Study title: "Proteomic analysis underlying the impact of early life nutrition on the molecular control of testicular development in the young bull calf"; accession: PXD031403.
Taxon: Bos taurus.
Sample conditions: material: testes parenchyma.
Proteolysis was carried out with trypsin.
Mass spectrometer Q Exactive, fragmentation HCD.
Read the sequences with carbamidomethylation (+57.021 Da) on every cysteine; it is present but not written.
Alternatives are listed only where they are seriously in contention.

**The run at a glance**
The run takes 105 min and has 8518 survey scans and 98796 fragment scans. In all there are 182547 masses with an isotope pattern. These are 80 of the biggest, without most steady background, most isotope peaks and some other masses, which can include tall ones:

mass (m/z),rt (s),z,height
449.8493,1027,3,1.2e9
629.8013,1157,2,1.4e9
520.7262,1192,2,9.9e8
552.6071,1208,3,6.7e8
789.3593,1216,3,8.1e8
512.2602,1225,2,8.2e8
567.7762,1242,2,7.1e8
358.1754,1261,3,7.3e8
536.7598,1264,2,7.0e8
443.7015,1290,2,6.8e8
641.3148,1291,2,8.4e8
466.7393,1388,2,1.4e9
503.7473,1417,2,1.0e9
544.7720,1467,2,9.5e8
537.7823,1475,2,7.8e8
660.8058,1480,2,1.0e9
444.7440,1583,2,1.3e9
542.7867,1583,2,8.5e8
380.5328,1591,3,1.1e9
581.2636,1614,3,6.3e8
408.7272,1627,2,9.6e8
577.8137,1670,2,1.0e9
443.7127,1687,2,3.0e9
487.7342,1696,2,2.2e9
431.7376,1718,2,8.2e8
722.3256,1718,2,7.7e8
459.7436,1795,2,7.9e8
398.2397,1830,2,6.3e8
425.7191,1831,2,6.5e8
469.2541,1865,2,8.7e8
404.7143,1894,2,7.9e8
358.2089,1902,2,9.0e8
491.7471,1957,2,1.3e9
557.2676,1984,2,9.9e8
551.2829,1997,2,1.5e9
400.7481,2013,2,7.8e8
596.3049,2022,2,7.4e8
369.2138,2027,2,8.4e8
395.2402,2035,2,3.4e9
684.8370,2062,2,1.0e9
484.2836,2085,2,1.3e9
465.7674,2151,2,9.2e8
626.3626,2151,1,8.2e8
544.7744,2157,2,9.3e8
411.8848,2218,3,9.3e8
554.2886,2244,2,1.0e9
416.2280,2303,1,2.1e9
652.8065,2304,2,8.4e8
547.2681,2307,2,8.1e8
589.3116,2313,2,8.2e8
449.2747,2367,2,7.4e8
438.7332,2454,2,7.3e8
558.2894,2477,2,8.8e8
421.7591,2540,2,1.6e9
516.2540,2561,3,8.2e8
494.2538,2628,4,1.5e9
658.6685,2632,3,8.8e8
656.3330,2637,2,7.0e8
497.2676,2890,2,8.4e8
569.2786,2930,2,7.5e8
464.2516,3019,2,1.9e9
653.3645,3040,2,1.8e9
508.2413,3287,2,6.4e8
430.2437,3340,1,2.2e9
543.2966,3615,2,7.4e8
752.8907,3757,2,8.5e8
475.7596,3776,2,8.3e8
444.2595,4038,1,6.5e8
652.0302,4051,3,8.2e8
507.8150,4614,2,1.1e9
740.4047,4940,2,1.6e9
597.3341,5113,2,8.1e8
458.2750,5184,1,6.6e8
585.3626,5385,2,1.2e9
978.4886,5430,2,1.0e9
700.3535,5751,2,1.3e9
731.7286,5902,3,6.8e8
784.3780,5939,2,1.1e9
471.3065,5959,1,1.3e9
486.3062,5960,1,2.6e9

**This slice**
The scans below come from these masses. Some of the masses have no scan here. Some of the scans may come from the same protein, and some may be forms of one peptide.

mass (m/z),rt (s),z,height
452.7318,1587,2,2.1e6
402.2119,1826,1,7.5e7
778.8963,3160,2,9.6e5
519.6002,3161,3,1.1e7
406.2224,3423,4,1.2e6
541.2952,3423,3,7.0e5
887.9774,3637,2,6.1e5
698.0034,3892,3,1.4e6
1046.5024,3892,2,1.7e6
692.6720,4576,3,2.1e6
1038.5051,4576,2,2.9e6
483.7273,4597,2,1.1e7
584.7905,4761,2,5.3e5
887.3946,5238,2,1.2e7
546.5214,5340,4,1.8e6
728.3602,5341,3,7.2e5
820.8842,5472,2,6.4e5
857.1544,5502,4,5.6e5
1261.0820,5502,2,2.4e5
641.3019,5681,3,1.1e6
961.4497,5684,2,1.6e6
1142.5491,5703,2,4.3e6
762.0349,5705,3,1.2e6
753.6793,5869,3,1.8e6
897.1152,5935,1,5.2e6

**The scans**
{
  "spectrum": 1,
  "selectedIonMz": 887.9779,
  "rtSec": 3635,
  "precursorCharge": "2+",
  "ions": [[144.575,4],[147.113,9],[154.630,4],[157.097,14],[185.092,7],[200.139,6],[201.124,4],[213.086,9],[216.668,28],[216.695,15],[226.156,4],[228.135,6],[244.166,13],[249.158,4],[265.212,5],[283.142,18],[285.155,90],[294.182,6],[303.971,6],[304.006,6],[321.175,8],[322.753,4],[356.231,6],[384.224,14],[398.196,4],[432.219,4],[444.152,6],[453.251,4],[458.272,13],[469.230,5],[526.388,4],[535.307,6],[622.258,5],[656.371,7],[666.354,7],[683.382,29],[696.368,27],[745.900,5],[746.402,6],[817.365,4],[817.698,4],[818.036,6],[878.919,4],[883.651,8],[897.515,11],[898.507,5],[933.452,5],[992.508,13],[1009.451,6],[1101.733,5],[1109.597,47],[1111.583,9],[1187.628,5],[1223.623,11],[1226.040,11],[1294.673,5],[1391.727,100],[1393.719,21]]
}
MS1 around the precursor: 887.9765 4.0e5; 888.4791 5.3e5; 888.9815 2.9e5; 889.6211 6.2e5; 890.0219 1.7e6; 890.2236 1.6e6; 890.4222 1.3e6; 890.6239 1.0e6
Proposed sequence: GVQVPANPDTLPQPSVR
How sure: 99%
Protein: Jade family PHD finger 3 (JADE3, G3X6H5)
Peak identities: y13 at 1391.727, b3 at 285.155, y10 at 1109.597, y6 at 683.382, y13²⁺ at 696.368, internal-PAN at 283.142, b4 at 384.224, b2 at 157.097, y4 at 458.272, y8 at 897.515, internal-PD at 213.086, b7 at 666.354, internal-PS at 185.092, y14²⁺ M+1 at 746.402, a4 at 356.231, internal-VQ-CO at 200.139, internal-VQ at 228.135, y12 at 1294.673, y14²⁺ at 745.900

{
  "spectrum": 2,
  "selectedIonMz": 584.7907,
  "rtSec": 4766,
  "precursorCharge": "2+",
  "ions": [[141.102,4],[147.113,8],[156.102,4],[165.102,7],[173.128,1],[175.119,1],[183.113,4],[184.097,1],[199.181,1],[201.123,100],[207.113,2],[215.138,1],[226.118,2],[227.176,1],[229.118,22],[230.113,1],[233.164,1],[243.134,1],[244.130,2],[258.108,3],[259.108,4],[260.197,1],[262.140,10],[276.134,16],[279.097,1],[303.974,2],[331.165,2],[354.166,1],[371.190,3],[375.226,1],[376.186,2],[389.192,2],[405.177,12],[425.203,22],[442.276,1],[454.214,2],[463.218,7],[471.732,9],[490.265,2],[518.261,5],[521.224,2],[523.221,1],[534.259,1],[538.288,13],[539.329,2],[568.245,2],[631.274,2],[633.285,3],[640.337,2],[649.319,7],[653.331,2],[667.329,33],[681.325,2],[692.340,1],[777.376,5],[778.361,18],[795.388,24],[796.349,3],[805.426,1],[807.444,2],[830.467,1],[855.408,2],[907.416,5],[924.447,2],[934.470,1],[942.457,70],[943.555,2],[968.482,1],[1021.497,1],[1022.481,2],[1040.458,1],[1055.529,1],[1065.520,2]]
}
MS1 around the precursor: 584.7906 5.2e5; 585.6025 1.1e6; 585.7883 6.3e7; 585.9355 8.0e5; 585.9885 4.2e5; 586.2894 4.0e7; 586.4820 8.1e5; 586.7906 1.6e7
Proposed sequence: FSELWMVEK
How sure: 90%
Protein: RNA helicase (RIGI, A0ABI0NX25)
Peak identities: y1 at 147.113, a2 at 207.113, b8 at 1022.481, y3 at 375.226, y6 at 805.426, y8 at 1021.497, y5 at 692.340, y7 at 934.470
Looks chimeric with: DIFQEIYDK [z=2] - b2 at 229.118, y2 at 262.140, b3 at 376.186, y3 at 425.203, y4 at 538.288, b5 at 633.285, y5 at 667.329, y6 at 795.388, y7 at 942.457

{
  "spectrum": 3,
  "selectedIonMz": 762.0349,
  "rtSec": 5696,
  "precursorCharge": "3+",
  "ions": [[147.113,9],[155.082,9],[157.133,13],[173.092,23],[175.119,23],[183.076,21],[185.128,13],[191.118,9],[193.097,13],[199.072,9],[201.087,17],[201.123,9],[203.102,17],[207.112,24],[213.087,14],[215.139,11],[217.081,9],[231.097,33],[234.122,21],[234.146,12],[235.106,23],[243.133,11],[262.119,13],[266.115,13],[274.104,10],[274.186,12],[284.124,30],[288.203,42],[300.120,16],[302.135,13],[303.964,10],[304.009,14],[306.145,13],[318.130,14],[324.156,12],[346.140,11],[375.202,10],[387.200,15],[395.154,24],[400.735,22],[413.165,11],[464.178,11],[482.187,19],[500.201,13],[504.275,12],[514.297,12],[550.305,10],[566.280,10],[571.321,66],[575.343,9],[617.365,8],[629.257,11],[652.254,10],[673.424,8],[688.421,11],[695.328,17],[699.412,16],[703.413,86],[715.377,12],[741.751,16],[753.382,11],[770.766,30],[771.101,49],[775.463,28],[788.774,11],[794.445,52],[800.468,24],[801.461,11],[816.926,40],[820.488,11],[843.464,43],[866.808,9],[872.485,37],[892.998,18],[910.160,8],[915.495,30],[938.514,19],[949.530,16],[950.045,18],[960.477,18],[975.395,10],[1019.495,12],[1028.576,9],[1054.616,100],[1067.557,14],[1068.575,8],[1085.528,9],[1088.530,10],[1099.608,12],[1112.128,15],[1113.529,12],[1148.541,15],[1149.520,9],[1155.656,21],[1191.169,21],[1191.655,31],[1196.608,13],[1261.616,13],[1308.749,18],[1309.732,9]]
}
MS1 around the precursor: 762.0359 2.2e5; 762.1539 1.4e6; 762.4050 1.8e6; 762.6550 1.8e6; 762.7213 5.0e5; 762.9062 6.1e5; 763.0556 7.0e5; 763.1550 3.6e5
Proposed sequence: GYGESSAPPEIEEYSLEVLSK
How sure: 90%
Protein: Epoxide hydrolase 2 (EPHX2, A0ABI0NXD2)
Peak identities: y14²⁺ at 816.926, y7 at 775.463, y8 at 938.514, y9 at 1067.557, y10 at 1196.608, a2 at 193.097, y2 at 234.146, y6 at 688.421, y4-NH3²⁺ at 215.139, b10 at 975.395, b7 at 652.254, y1 at 147.113, y5 at 575.343

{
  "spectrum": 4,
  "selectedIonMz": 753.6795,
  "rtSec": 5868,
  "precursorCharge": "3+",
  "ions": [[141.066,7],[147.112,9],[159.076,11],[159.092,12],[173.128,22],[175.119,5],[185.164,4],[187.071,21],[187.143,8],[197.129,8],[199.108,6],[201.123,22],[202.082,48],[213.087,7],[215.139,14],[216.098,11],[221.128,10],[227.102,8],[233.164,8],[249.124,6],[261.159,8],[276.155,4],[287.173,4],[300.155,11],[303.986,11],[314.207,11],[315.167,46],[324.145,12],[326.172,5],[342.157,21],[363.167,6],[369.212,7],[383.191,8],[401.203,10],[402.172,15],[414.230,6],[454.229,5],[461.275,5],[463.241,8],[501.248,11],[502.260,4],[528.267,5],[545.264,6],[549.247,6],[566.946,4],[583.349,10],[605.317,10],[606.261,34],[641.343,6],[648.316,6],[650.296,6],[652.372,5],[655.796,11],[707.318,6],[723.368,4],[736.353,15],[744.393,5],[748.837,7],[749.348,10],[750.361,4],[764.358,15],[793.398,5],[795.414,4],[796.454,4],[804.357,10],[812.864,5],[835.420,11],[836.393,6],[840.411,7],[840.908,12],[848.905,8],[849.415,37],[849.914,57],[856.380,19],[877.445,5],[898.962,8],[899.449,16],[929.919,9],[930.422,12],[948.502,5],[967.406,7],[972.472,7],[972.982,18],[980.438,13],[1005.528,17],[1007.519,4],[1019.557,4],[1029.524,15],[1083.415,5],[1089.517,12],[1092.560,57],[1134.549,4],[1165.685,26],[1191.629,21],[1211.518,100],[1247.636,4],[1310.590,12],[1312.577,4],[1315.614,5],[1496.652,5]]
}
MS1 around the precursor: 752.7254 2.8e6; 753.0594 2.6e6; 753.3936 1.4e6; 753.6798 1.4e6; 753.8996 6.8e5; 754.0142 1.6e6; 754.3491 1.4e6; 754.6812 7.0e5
Proposed sequence: GEITFSQWVPFMEEDCRK
How sure: 99%
Protein: Epoxide hydrolase 2 (EPHX2, A0ABI0NXD2)
Peak identities: y9 at 1211.518, y9²⁺ at 606.261, b2 at 187.071, y13²⁺ at 856.380, y15²⁺ at 980.438, y10 at 1310.590, y14²⁺ M+1 at 930.422, imm W at 159.092, y10²⁺ at 655.796, a2 at 159.076, internal-SQWV at 501.248, b3 at 300.155, b4 at 401.203, y12-NH3²⁺ at 804.357, y14²⁺ at 929.919, y1 at 147.112, b4-H2O at 383.191, y3 at 463.241, y11²⁺ at 748.837, y5 at 707.318, internal-FSQ at 363.167, internal-FSQW at 549.247, y12²⁺ at 812.864, y11 at 1496.652

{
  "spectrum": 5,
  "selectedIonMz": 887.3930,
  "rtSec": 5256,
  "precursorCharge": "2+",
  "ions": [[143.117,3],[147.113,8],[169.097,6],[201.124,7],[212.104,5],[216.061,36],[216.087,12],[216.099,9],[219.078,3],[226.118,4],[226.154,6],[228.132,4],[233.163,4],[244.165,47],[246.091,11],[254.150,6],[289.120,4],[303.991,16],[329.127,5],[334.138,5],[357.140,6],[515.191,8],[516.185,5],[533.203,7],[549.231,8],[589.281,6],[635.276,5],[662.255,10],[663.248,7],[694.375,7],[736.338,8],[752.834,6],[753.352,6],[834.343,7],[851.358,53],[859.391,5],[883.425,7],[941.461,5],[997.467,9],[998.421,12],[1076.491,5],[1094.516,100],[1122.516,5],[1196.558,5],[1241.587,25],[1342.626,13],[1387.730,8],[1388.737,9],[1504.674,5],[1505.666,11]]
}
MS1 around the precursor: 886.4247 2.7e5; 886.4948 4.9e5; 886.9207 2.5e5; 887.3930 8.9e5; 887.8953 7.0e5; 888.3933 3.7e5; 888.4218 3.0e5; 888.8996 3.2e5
Proposed sequence: ADMNTFPNFTFEDPK
How sure: 98%
Protein: ATP synthase peripheral stalk subunit F6, mitochondrial (ATP5PF, P02721)
Peak identities: y9 at 1094.516, y2 at 244.165, y10 at 1241.587, y11 at 1342.626, internal-MN at 246.091, b6-H2O at 662.255, internal-NT at 216.099, y8 at 997.467, b5-H2O at 515.191, y1 at 147.113, b6-NH3 at 663.248, y7 at 883.425, b5 at 533.203, y2-H2O at 226.154, y9-H2O at 1076.491, internal-PN at 212.104

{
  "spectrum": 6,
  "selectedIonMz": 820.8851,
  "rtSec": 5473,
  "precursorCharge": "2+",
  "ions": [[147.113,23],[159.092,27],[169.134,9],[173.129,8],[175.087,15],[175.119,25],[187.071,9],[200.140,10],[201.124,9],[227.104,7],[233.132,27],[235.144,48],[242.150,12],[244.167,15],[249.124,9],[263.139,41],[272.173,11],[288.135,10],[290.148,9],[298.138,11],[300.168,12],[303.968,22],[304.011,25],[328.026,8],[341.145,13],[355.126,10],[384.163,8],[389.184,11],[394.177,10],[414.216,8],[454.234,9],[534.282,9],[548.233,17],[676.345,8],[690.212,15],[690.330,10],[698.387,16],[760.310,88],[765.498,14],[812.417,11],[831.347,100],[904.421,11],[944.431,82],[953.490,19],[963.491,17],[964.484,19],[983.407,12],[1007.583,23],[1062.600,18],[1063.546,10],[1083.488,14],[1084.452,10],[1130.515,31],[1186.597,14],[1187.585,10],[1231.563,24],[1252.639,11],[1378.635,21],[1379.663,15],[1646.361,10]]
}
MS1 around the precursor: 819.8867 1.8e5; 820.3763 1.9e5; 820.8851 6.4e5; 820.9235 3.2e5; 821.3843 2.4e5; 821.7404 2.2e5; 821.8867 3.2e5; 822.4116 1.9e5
Proposed sequence: VYFTWLAPDEEDR
How sure: 99%
Protein: Coatomer protein complex, subunit gamma 1 (COPG, Q0V888)
Peak identities: y7 at 831.347, y6 at 760.310, y8 at 944.431, a2 at 235.144, b2 at 263.139, y9 at 1130.515, imm W at 159.092, y1 at 175.119, y10 at 1231.563, y11 at 1378.635, y4 at 548.233, internal-TW at 288.135, internal-FT at 249.124, y2 at 290.148

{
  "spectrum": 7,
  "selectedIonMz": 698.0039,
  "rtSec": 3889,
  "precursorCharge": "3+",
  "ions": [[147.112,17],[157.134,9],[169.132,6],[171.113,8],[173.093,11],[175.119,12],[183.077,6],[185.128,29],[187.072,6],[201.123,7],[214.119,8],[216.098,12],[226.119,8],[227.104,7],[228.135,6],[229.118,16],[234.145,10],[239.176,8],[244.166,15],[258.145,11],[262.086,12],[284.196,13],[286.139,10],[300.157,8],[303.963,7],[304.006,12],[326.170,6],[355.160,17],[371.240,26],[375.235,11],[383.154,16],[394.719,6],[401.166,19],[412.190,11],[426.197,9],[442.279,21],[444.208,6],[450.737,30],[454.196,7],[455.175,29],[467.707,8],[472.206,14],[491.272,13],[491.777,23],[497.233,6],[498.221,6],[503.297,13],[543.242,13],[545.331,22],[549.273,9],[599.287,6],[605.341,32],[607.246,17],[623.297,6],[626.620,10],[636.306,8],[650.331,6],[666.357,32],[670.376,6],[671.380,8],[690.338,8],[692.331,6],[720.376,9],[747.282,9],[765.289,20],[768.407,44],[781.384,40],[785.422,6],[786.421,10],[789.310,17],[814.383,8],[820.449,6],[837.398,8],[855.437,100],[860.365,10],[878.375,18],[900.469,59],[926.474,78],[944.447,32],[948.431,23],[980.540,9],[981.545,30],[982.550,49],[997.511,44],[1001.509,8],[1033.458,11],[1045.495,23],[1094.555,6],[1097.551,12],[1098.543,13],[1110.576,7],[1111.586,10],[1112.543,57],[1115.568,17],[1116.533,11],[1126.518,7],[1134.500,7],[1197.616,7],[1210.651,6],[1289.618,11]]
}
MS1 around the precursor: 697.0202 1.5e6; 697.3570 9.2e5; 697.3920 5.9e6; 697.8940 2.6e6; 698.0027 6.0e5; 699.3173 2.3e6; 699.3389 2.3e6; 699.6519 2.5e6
Proposed sequence: TCEM(+15.99)GGLLVNTPEEPTLSK
How sure: 99%
Protein: Epoxide hydrolase 2 (EPHX2, A0ABI0NXD2)
Peak identities: y8 at 900.469, y8²⁺ at 450.737, y5 at 545.331, b7 at 765.289, b8 at 878.375, y1 at 147.112, y10 at 1115.568, y10-NH3 at 1098.543, b2 at 262.086, y10-H2O at 1097.551, b8-H2O at 860.365, y2 at 234.145, y10-H2O²⁺ at 549.273, b7-H2O at 747.282, y9 at 1001.509, precursor-NH3³⁺ at 692.331

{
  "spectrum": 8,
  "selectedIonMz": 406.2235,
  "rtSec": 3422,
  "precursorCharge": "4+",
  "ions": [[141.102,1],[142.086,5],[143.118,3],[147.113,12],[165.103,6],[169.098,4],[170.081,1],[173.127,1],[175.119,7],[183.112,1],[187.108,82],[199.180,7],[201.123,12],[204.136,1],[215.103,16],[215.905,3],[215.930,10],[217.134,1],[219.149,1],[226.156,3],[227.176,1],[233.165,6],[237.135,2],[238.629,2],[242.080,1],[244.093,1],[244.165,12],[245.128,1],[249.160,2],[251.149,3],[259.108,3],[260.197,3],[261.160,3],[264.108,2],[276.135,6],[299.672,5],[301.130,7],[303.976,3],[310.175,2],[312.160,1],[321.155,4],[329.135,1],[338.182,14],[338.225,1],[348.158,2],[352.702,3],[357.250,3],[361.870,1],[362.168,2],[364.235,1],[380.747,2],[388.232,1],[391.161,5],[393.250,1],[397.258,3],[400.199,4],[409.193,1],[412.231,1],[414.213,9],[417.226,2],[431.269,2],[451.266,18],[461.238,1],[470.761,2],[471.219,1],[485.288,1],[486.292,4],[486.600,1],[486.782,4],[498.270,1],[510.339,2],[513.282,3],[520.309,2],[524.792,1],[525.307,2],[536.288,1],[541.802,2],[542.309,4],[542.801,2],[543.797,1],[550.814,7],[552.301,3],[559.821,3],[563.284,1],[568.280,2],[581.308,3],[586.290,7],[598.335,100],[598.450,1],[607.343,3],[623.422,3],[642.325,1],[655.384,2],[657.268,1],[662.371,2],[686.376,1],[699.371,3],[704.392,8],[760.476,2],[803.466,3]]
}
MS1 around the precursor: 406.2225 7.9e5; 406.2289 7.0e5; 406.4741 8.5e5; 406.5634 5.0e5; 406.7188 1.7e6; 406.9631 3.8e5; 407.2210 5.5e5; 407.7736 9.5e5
Proposed sequence: FQDIEQTHLIHIK
How sure: 90%
Protein: F-BAR domain only protein 2 (FCHO2, A0A3Q1NNG9)
Peak identities: y1 at 147.113, y9-H2O²⁺ at 550.814, b2 at 276.135, b3 at 391.161, y8-H2O²⁺ at 486.292, y8-NH3²⁺ at 486.782, y2 at 260.197, y5 at 623.422, y3 at 397.258, y9²⁺ at 559.821, b2-NH3 at 259.108, y6²⁺ at 380.747, y7²⁺ at 431.269, y4 at 510.339, y6 at 760.476
Looks chimeric with: LYHVPSYLPK [z=3] - y2 at 244.165, y3 at 357.250, b3 at 414.213, b4 at 513.282, y4 at 520.309, y5 at 607.343, y7 at 803.466

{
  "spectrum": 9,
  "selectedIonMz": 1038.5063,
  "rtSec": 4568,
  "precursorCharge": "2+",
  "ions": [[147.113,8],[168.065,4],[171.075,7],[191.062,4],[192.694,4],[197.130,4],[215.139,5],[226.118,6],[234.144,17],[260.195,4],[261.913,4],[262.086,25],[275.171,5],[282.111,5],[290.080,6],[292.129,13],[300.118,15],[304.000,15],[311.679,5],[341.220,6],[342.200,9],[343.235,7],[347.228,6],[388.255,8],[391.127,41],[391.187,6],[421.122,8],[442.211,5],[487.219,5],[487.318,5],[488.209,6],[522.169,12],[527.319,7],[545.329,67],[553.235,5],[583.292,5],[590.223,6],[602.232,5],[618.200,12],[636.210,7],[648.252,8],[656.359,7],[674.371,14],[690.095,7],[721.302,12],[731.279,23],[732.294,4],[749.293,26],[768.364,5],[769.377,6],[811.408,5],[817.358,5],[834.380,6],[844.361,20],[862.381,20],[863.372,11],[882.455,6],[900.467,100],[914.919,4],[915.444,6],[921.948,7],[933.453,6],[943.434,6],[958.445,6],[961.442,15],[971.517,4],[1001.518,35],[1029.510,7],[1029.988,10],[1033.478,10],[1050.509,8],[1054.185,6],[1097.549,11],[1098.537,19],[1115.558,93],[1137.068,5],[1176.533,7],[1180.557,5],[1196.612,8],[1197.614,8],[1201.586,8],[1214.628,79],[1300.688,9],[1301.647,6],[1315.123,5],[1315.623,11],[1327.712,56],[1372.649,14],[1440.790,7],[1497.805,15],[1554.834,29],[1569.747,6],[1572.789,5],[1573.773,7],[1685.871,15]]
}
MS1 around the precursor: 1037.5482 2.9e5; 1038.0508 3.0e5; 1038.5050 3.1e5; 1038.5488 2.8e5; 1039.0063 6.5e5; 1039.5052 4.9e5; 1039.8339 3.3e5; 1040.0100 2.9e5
Against scan 7, this peptide measures about 15.99 Da lighter. Shared peaks include scan 7's b2, y1, y2, y5, y8, y9 and y10. Shifted by that mass: that scan's b7 to 749.293, b8 to 862.381.
Proposed sequence: TCEMGGLLVNTPEEPTLSK
How sure: 99%
Protein: Epoxide hydrolase 2 (EPHX2, A0ABI0NXD2)
Peak identities: y8 at 900.467, y10 at 1115.558, y11 at 1214.628, y5 at 545.329, y12 at 1327.712, b3 at 391.127, y9 at 1001.518, y15 at 1554.834, b7 at 749.293, b2 at 262.086, b7-H2O at 731.279, b8 at 862.381, b8-H2O at 844.361, y10-NH3 at 1098.537, y2 at 234.144, y16 at 1685.871, b9 at 961.442, y14 at 1497.805, y6 at 674.371, a7 at 721.302, b4 at 522.169, b6-H2O at 618.200, y10-H2O at 1097.549, precursor-NH3²⁺ at 1029.988, y1 at 147.113, internal-CEM at 421.122, y11-H2O M+1 at 1197.614, y11-H2O at 1196.612, b11 at 1176.533, y13 at 1440.790, b6 at 636.210, y5-H2O at 527.319, y6-H2O at 656.359, y8-H2O at 882.455, y3 at 347.228, b9-H2O at 943.434, internal-CE at 290.080, internal-GGLL at 341.220, a8 at 834.380, a9 at 933.453, internal-TL at 215.139

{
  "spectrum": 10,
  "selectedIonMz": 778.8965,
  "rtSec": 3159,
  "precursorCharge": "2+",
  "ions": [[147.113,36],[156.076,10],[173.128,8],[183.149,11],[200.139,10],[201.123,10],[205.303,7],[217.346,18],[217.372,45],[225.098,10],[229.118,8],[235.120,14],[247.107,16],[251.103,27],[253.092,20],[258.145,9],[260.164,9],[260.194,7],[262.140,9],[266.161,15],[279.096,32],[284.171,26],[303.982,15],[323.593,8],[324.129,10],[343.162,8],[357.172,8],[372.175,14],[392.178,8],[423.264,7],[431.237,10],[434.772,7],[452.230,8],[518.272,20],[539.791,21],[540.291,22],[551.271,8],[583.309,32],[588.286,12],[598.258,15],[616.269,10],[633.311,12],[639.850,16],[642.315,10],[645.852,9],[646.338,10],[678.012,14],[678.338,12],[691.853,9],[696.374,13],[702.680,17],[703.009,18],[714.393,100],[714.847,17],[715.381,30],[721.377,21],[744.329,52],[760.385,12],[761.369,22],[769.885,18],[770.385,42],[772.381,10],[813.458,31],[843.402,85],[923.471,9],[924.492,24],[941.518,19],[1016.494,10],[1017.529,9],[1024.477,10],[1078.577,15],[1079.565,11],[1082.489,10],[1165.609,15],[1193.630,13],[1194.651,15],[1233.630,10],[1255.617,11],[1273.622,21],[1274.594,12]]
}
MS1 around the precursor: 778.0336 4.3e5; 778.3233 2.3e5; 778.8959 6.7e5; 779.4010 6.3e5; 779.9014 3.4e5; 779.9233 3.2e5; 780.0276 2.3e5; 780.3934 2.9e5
Proposed sequence: DYLSHQVPVSFHK
How sure: 99%
Protein: Coatomer protein complex, subunit gamma 1 (COPG, Q0V888)
Peak identities: y6 at 714.393, b7 at 843.402, b6 at 744.329, precursor-NH3²⁺ at 770.385, y1 at 147.113, b2 at 279.096, y10²⁺ at 583.309, y7 at 813.458, a2 at 251.103, y2 at 284.171, y8-NH3 at 924.492, y9²⁺ M+1 at 540.291, y9²⁺ at 539.791, b11 at 1273.622, y12²⁺ at 721.377, y4 at 518.272, y8 at 941.518, precursor-H2O²⁺ at 769.885, y11²⁺ at 639.850, y9 at 1078.577, y2-H2O at 266.161, y10 at 1165.609, b5-H2O at 598.258, y6-H2O at 696.374, b11-H2O at 1255.617, y3 at 431.237, b5 at 616.269, internal-LS at 201.123, internal-SH at 225.098, b3 at 392.178, internal-LS-CO at 173.128

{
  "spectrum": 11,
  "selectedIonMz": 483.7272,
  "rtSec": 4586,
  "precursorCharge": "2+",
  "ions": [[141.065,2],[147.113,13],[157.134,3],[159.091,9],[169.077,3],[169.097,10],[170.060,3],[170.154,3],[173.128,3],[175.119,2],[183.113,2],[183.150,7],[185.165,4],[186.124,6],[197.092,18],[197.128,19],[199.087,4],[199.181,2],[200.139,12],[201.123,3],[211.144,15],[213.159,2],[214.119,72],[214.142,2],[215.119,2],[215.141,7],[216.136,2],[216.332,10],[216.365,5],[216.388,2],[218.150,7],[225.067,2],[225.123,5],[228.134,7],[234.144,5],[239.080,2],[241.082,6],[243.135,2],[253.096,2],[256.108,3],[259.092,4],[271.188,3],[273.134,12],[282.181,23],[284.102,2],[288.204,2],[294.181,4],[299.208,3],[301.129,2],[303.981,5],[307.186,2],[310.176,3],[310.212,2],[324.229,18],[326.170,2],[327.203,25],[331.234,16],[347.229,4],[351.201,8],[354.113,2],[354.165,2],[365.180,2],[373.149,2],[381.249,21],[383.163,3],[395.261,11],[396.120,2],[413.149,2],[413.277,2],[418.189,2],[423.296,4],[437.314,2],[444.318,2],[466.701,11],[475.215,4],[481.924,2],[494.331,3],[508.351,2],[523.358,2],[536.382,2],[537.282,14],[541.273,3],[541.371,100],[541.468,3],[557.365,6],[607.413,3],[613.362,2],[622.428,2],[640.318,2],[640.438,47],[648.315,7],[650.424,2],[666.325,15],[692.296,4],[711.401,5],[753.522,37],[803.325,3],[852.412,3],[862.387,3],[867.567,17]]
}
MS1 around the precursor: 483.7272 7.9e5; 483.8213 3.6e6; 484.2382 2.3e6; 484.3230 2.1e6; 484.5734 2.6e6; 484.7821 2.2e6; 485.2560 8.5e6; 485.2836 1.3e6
Proposed sequence: NWEWGFK
How sure: 90%
Protein: Epoxide hydrolase 2 (EPHX2, A0ABI0NXD2)
Peak identities: y5 at 666.325, y4 at 537.282, y1 at 147.113, a2 at 273.134, imm W at 159.091, y3 at 351.201, y5-H2O at 648.315, y2 at 294.181, precursor-NH3²⁺ at 475.215, y6 at 852.412, b2 at 301.129, b2-NH3 at 284.102, b3-NH3 at 413.149, y6-NH3²⁺ at 418.189

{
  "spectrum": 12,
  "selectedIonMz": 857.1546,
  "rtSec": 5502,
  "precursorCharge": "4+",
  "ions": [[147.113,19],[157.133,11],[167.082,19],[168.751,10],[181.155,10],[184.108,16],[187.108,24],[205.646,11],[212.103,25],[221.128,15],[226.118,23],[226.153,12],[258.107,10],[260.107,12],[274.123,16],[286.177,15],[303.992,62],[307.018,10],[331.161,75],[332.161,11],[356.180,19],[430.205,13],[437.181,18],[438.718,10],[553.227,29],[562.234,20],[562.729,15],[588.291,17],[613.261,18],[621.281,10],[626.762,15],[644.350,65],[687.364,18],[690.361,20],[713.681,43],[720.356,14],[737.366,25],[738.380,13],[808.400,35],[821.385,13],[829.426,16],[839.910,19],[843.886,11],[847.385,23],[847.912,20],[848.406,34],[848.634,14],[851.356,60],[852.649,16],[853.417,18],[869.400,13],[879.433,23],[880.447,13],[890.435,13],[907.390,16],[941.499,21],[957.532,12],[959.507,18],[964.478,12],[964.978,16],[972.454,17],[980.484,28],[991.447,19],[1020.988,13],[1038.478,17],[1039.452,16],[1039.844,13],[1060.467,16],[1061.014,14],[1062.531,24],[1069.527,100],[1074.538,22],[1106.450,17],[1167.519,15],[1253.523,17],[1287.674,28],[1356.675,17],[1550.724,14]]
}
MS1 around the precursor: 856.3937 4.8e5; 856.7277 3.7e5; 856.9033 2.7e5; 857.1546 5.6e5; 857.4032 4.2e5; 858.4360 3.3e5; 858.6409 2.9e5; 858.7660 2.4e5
Proposed sequence: QMYGKADMNTFPNFTFEDPKFEVVEKPQS selected as M+1
How sure: 90%
Protein: ATP synthase peripheral stalk subunit F6, mitochondrial (ATP5PF, P02721)
Peak identities: y18²⁺ at 1069.527, y3 at 331.161, y11²⁺ at 644.350, y11 at 1287.674, y9 at 1062.531, b10-NH3²⁺ at 562.234, y14²⁺ at 839.910, y6 at 687.364, y5 at 588.291, b18-H2O²⁺ at 1060.467, precursor-NH3⁴⁺ at 852.649, b8-H2O at 907.390, b9 at 1039.452, y4-H2O²⁺ at 221.128, y18-NH3²⁺ at 1061.014, y17²⁺ at 1020.988, y15²⁺ at 890.435, b2 at 260.107

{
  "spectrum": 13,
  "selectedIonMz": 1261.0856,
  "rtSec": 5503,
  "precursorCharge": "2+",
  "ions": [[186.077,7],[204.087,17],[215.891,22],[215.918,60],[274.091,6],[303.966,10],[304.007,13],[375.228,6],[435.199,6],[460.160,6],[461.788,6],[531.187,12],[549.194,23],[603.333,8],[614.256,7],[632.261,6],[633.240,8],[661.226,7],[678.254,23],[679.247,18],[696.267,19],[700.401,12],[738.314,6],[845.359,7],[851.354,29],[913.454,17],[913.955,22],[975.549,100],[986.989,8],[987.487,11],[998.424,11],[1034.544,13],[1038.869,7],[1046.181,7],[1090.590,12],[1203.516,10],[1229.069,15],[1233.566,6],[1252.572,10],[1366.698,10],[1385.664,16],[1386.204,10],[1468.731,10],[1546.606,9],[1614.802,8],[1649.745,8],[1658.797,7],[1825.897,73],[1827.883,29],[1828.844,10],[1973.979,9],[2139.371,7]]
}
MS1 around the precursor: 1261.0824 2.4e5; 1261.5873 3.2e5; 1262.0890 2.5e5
Proposed sequence: ADM(+15.99)NTFPNFTFEDPKFEVVEK
How sure: 90%
Protein: ATP synthase peripheral stalk subunit F6, mitochondrial (ATP5PF, P02721)
Peak identities: y8 at 975.549, y15 at 1825.897, b6-H2O at 678.254, b5 at 549.194, y15²⁺ M+1 at 913.955, b6 at 696.267, b6-NH3 at 679.247, y15²⁺ at 913.454, internal-PKFEVV at 700.401, b5-H2O at 531.187, y9 at 1090.590, y16²⁺ M+1 at 987.487, y11 at 1366.698, precursor-NH3²⁺ at 1252.572, b13 at 1546.606, y13 at 1614.802, y16²⁺ at 986.989, y5 at 603.333, y3 at 375.228

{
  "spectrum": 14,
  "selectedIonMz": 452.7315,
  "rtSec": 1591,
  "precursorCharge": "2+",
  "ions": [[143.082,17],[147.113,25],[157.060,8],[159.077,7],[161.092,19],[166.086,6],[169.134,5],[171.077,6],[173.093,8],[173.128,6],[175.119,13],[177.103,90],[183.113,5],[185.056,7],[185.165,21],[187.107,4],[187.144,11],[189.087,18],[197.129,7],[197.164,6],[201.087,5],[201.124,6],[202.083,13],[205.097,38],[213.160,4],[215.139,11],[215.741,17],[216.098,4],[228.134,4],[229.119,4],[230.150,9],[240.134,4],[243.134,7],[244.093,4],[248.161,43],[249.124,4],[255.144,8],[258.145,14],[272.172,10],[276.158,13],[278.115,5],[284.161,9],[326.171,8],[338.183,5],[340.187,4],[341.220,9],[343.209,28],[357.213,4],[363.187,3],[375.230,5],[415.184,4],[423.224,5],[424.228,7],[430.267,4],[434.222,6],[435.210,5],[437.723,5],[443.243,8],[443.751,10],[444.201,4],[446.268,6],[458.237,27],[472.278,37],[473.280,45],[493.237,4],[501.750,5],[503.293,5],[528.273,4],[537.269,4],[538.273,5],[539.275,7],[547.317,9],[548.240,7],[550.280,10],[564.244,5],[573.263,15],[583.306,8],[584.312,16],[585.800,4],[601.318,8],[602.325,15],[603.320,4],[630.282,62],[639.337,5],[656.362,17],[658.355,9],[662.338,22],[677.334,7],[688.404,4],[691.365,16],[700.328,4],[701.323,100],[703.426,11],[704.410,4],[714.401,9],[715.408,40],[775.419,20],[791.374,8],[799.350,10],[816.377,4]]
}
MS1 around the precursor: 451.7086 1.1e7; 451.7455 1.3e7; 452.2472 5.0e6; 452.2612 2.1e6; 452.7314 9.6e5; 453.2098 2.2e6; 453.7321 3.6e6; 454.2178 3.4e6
Proposed sequence: LNICQEK
How sure: 90%
Protein: RNA helicase (RIGI, A0ABI0NX25)
Peak identities: y1 at 147.113, y2-H2O at 258.145, y2 at 276.158, b3 at 341.220, y6 at 791.374, y5 at 677.334, y4 at 564.244, b2 at 228.134

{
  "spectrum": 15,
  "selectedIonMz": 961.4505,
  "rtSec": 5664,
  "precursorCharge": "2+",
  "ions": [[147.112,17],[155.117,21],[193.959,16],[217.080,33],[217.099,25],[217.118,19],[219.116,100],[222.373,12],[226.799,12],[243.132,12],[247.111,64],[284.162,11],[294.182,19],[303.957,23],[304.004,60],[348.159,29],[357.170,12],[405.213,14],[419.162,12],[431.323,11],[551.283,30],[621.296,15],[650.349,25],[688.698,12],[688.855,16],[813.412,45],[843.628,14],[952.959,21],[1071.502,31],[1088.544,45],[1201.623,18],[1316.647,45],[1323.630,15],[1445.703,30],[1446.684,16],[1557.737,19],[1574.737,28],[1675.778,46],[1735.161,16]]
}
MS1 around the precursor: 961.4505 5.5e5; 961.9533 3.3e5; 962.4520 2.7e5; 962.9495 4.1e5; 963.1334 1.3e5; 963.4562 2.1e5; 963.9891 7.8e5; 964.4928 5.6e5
Proposed sequence: M(+15.99)VTEEDIQFYVQEFK
How sure: 99%
Protein: Epoxide hydrolase 2 (EPHX2, A0ABI0NXD2)
Peak identities: a2 at 219.116, b2 at 247.111, y13 at 1675.778, y10 at 1316.647, y8 at 1088.544, y6 at 813.412, y8-NH3 at 1071.502, y4 at 551.283, y11 at 1445.703, b3 at 348.159, y12 at 1574.737, y5 at 650.349, y2 at 294.182, y9 at 1201.623, y1 at 147.112, y3-H2O at 405.213, b3-CH4SO at 284.162

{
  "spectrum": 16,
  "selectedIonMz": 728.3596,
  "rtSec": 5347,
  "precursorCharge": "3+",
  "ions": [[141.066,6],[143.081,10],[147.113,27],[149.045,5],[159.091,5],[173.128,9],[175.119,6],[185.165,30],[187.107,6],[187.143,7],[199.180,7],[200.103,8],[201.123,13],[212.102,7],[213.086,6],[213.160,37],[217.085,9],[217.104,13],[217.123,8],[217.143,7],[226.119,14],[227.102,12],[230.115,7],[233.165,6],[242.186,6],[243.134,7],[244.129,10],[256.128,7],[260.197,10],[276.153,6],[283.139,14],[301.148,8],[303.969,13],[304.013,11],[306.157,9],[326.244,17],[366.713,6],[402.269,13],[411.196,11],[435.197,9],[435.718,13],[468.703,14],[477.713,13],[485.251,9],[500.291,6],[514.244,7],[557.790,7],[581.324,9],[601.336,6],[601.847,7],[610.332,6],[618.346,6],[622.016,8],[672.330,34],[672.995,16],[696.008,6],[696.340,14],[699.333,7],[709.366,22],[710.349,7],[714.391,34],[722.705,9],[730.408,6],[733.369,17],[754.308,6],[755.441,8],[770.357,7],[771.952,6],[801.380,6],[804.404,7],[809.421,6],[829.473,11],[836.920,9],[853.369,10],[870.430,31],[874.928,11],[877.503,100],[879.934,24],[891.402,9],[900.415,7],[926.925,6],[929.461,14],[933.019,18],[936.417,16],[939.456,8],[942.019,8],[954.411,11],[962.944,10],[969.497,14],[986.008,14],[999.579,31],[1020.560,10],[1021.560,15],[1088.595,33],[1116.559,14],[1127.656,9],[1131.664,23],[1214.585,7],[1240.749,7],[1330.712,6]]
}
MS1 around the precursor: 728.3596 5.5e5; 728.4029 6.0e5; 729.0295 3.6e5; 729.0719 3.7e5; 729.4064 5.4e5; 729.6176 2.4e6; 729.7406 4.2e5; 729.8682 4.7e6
Proposed sequence: PAHEMGMVTIFVHDTDAALK
How sure: 99%
Protein: Epoxide hydrolase 2 (EPHX2, A0ABI0NXD2)
Peak identities: y18³⁺ at 672.330, y8 at 870.430, y1 at 147.113, y7 at 733.369, b9-H2O at 936.417, y19³⁺ M+1 at 696.340, b9-H2O²⁺ at 468.703, y10 at 1116.559, y9 at 969.497, y4 at 402.269, y8²⁺ at 435.718, b9²⁺ at 477.713, b9 at 954.411, y16²⁺ at 874.928, y2 at 260.197, b8 at 853.369, y9²⁺ at 485.251, b3 at 306.157, b16²⁺ at 891.402, b4 at 435.197, y17²⁺ at 939.456, b11 at 1214.585, y2-H2O at 242.186, y12 at 1330.712, y15²⁺ at 809.421, b7 at 754.308, b17²⁺ at 926.925, y19³⁺ at 696.008, y6 at 618.346

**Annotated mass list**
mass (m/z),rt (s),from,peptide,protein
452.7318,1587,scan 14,LNICQEK,RIGI
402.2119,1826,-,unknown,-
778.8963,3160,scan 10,DYLSHQVPVSFHK,COPG
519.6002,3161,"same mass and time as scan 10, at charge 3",DYLSHQVPVSFHK,COPG
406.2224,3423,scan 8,FQDIEQTHLIHIK,FCHO2
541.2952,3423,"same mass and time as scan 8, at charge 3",FQDIEQTHLIHIK,FCHO2
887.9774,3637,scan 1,GVQVPANPDTLPQPSVR,JADE3
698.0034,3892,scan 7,TCEM(+15.99)GGLLVNTPEEPTLSK,EPHX2
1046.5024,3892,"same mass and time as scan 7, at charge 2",TCEM(+15.99)GGLLVNTPEEPTLSK,EPHX2
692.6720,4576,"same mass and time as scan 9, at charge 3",TCEMGGLLVNTPEEPTLSK,EPHX2
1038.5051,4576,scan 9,TCEMGGLLVNTPEEPTLSK,EPHX2
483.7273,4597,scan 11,NWEWGFK,EPHX2
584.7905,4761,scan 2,FSELWMVEK,RIGI
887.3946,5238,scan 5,ADMNTFPNFTFEDPK,ATP5PF
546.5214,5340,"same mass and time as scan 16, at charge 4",PAHEMGMVTIFVHDTDAALK,EPHX2
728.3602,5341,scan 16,PAHEMGMVTIFVHDTDAALK,EPHX2
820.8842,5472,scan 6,VYFTWLAPDEEDR,COPG
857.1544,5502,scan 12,QMYGKADMNTFPNFTFEDPKFEVVEKPQS selected as M+1,ATP5PF
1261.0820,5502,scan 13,ADM(+15.99)NTFPNFTFEDPKFEVVEK,ATP5PF
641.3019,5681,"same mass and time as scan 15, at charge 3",M(+15.99)VTEEDIQFYVQEFK,EPHX2
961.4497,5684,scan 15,M(+15.99)VTEEDIQFYVQEFK,EPHX2
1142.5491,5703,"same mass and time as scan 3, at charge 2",GYGESSAPPEIEEYSLEVLSK,EPHX2
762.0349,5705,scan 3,GYGESSAPPEIEEYSLEVLSK,EPHX2
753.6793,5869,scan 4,GEITFSQWVPFMEEDCRK,EPHX2
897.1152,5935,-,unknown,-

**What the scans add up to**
- Scans 2 and 14: 2 peptides of RNA helicase (RIGI, A0ABI0NX25). These scans cover residues 257-265 and 831-837 of its 1017 residues.
- Scans 3, 4, 7, 9, 11, 15 and 16: 6 peptides of Epoxide hydrolase 2 (EPHX2, A0ABI0NXD2). These scans cover residues 56-73, 192-211, 295-315, 422-455 and 472-478 of its 555 residues.
- Scans 5, 12 and 13: 3 peptides of ATP synthase peripheral stalk subunit F6, mitochondrial (ATP5PF, P02721). These scans cover residues 80-108 of its 108 residues.
- Scans 6 and 10: 2 peptides of Coatomer protein complex, subunit gamma 1 (COPG, Q0V888). These scans cover residues 570-582 and 591-603 of its 616 residues.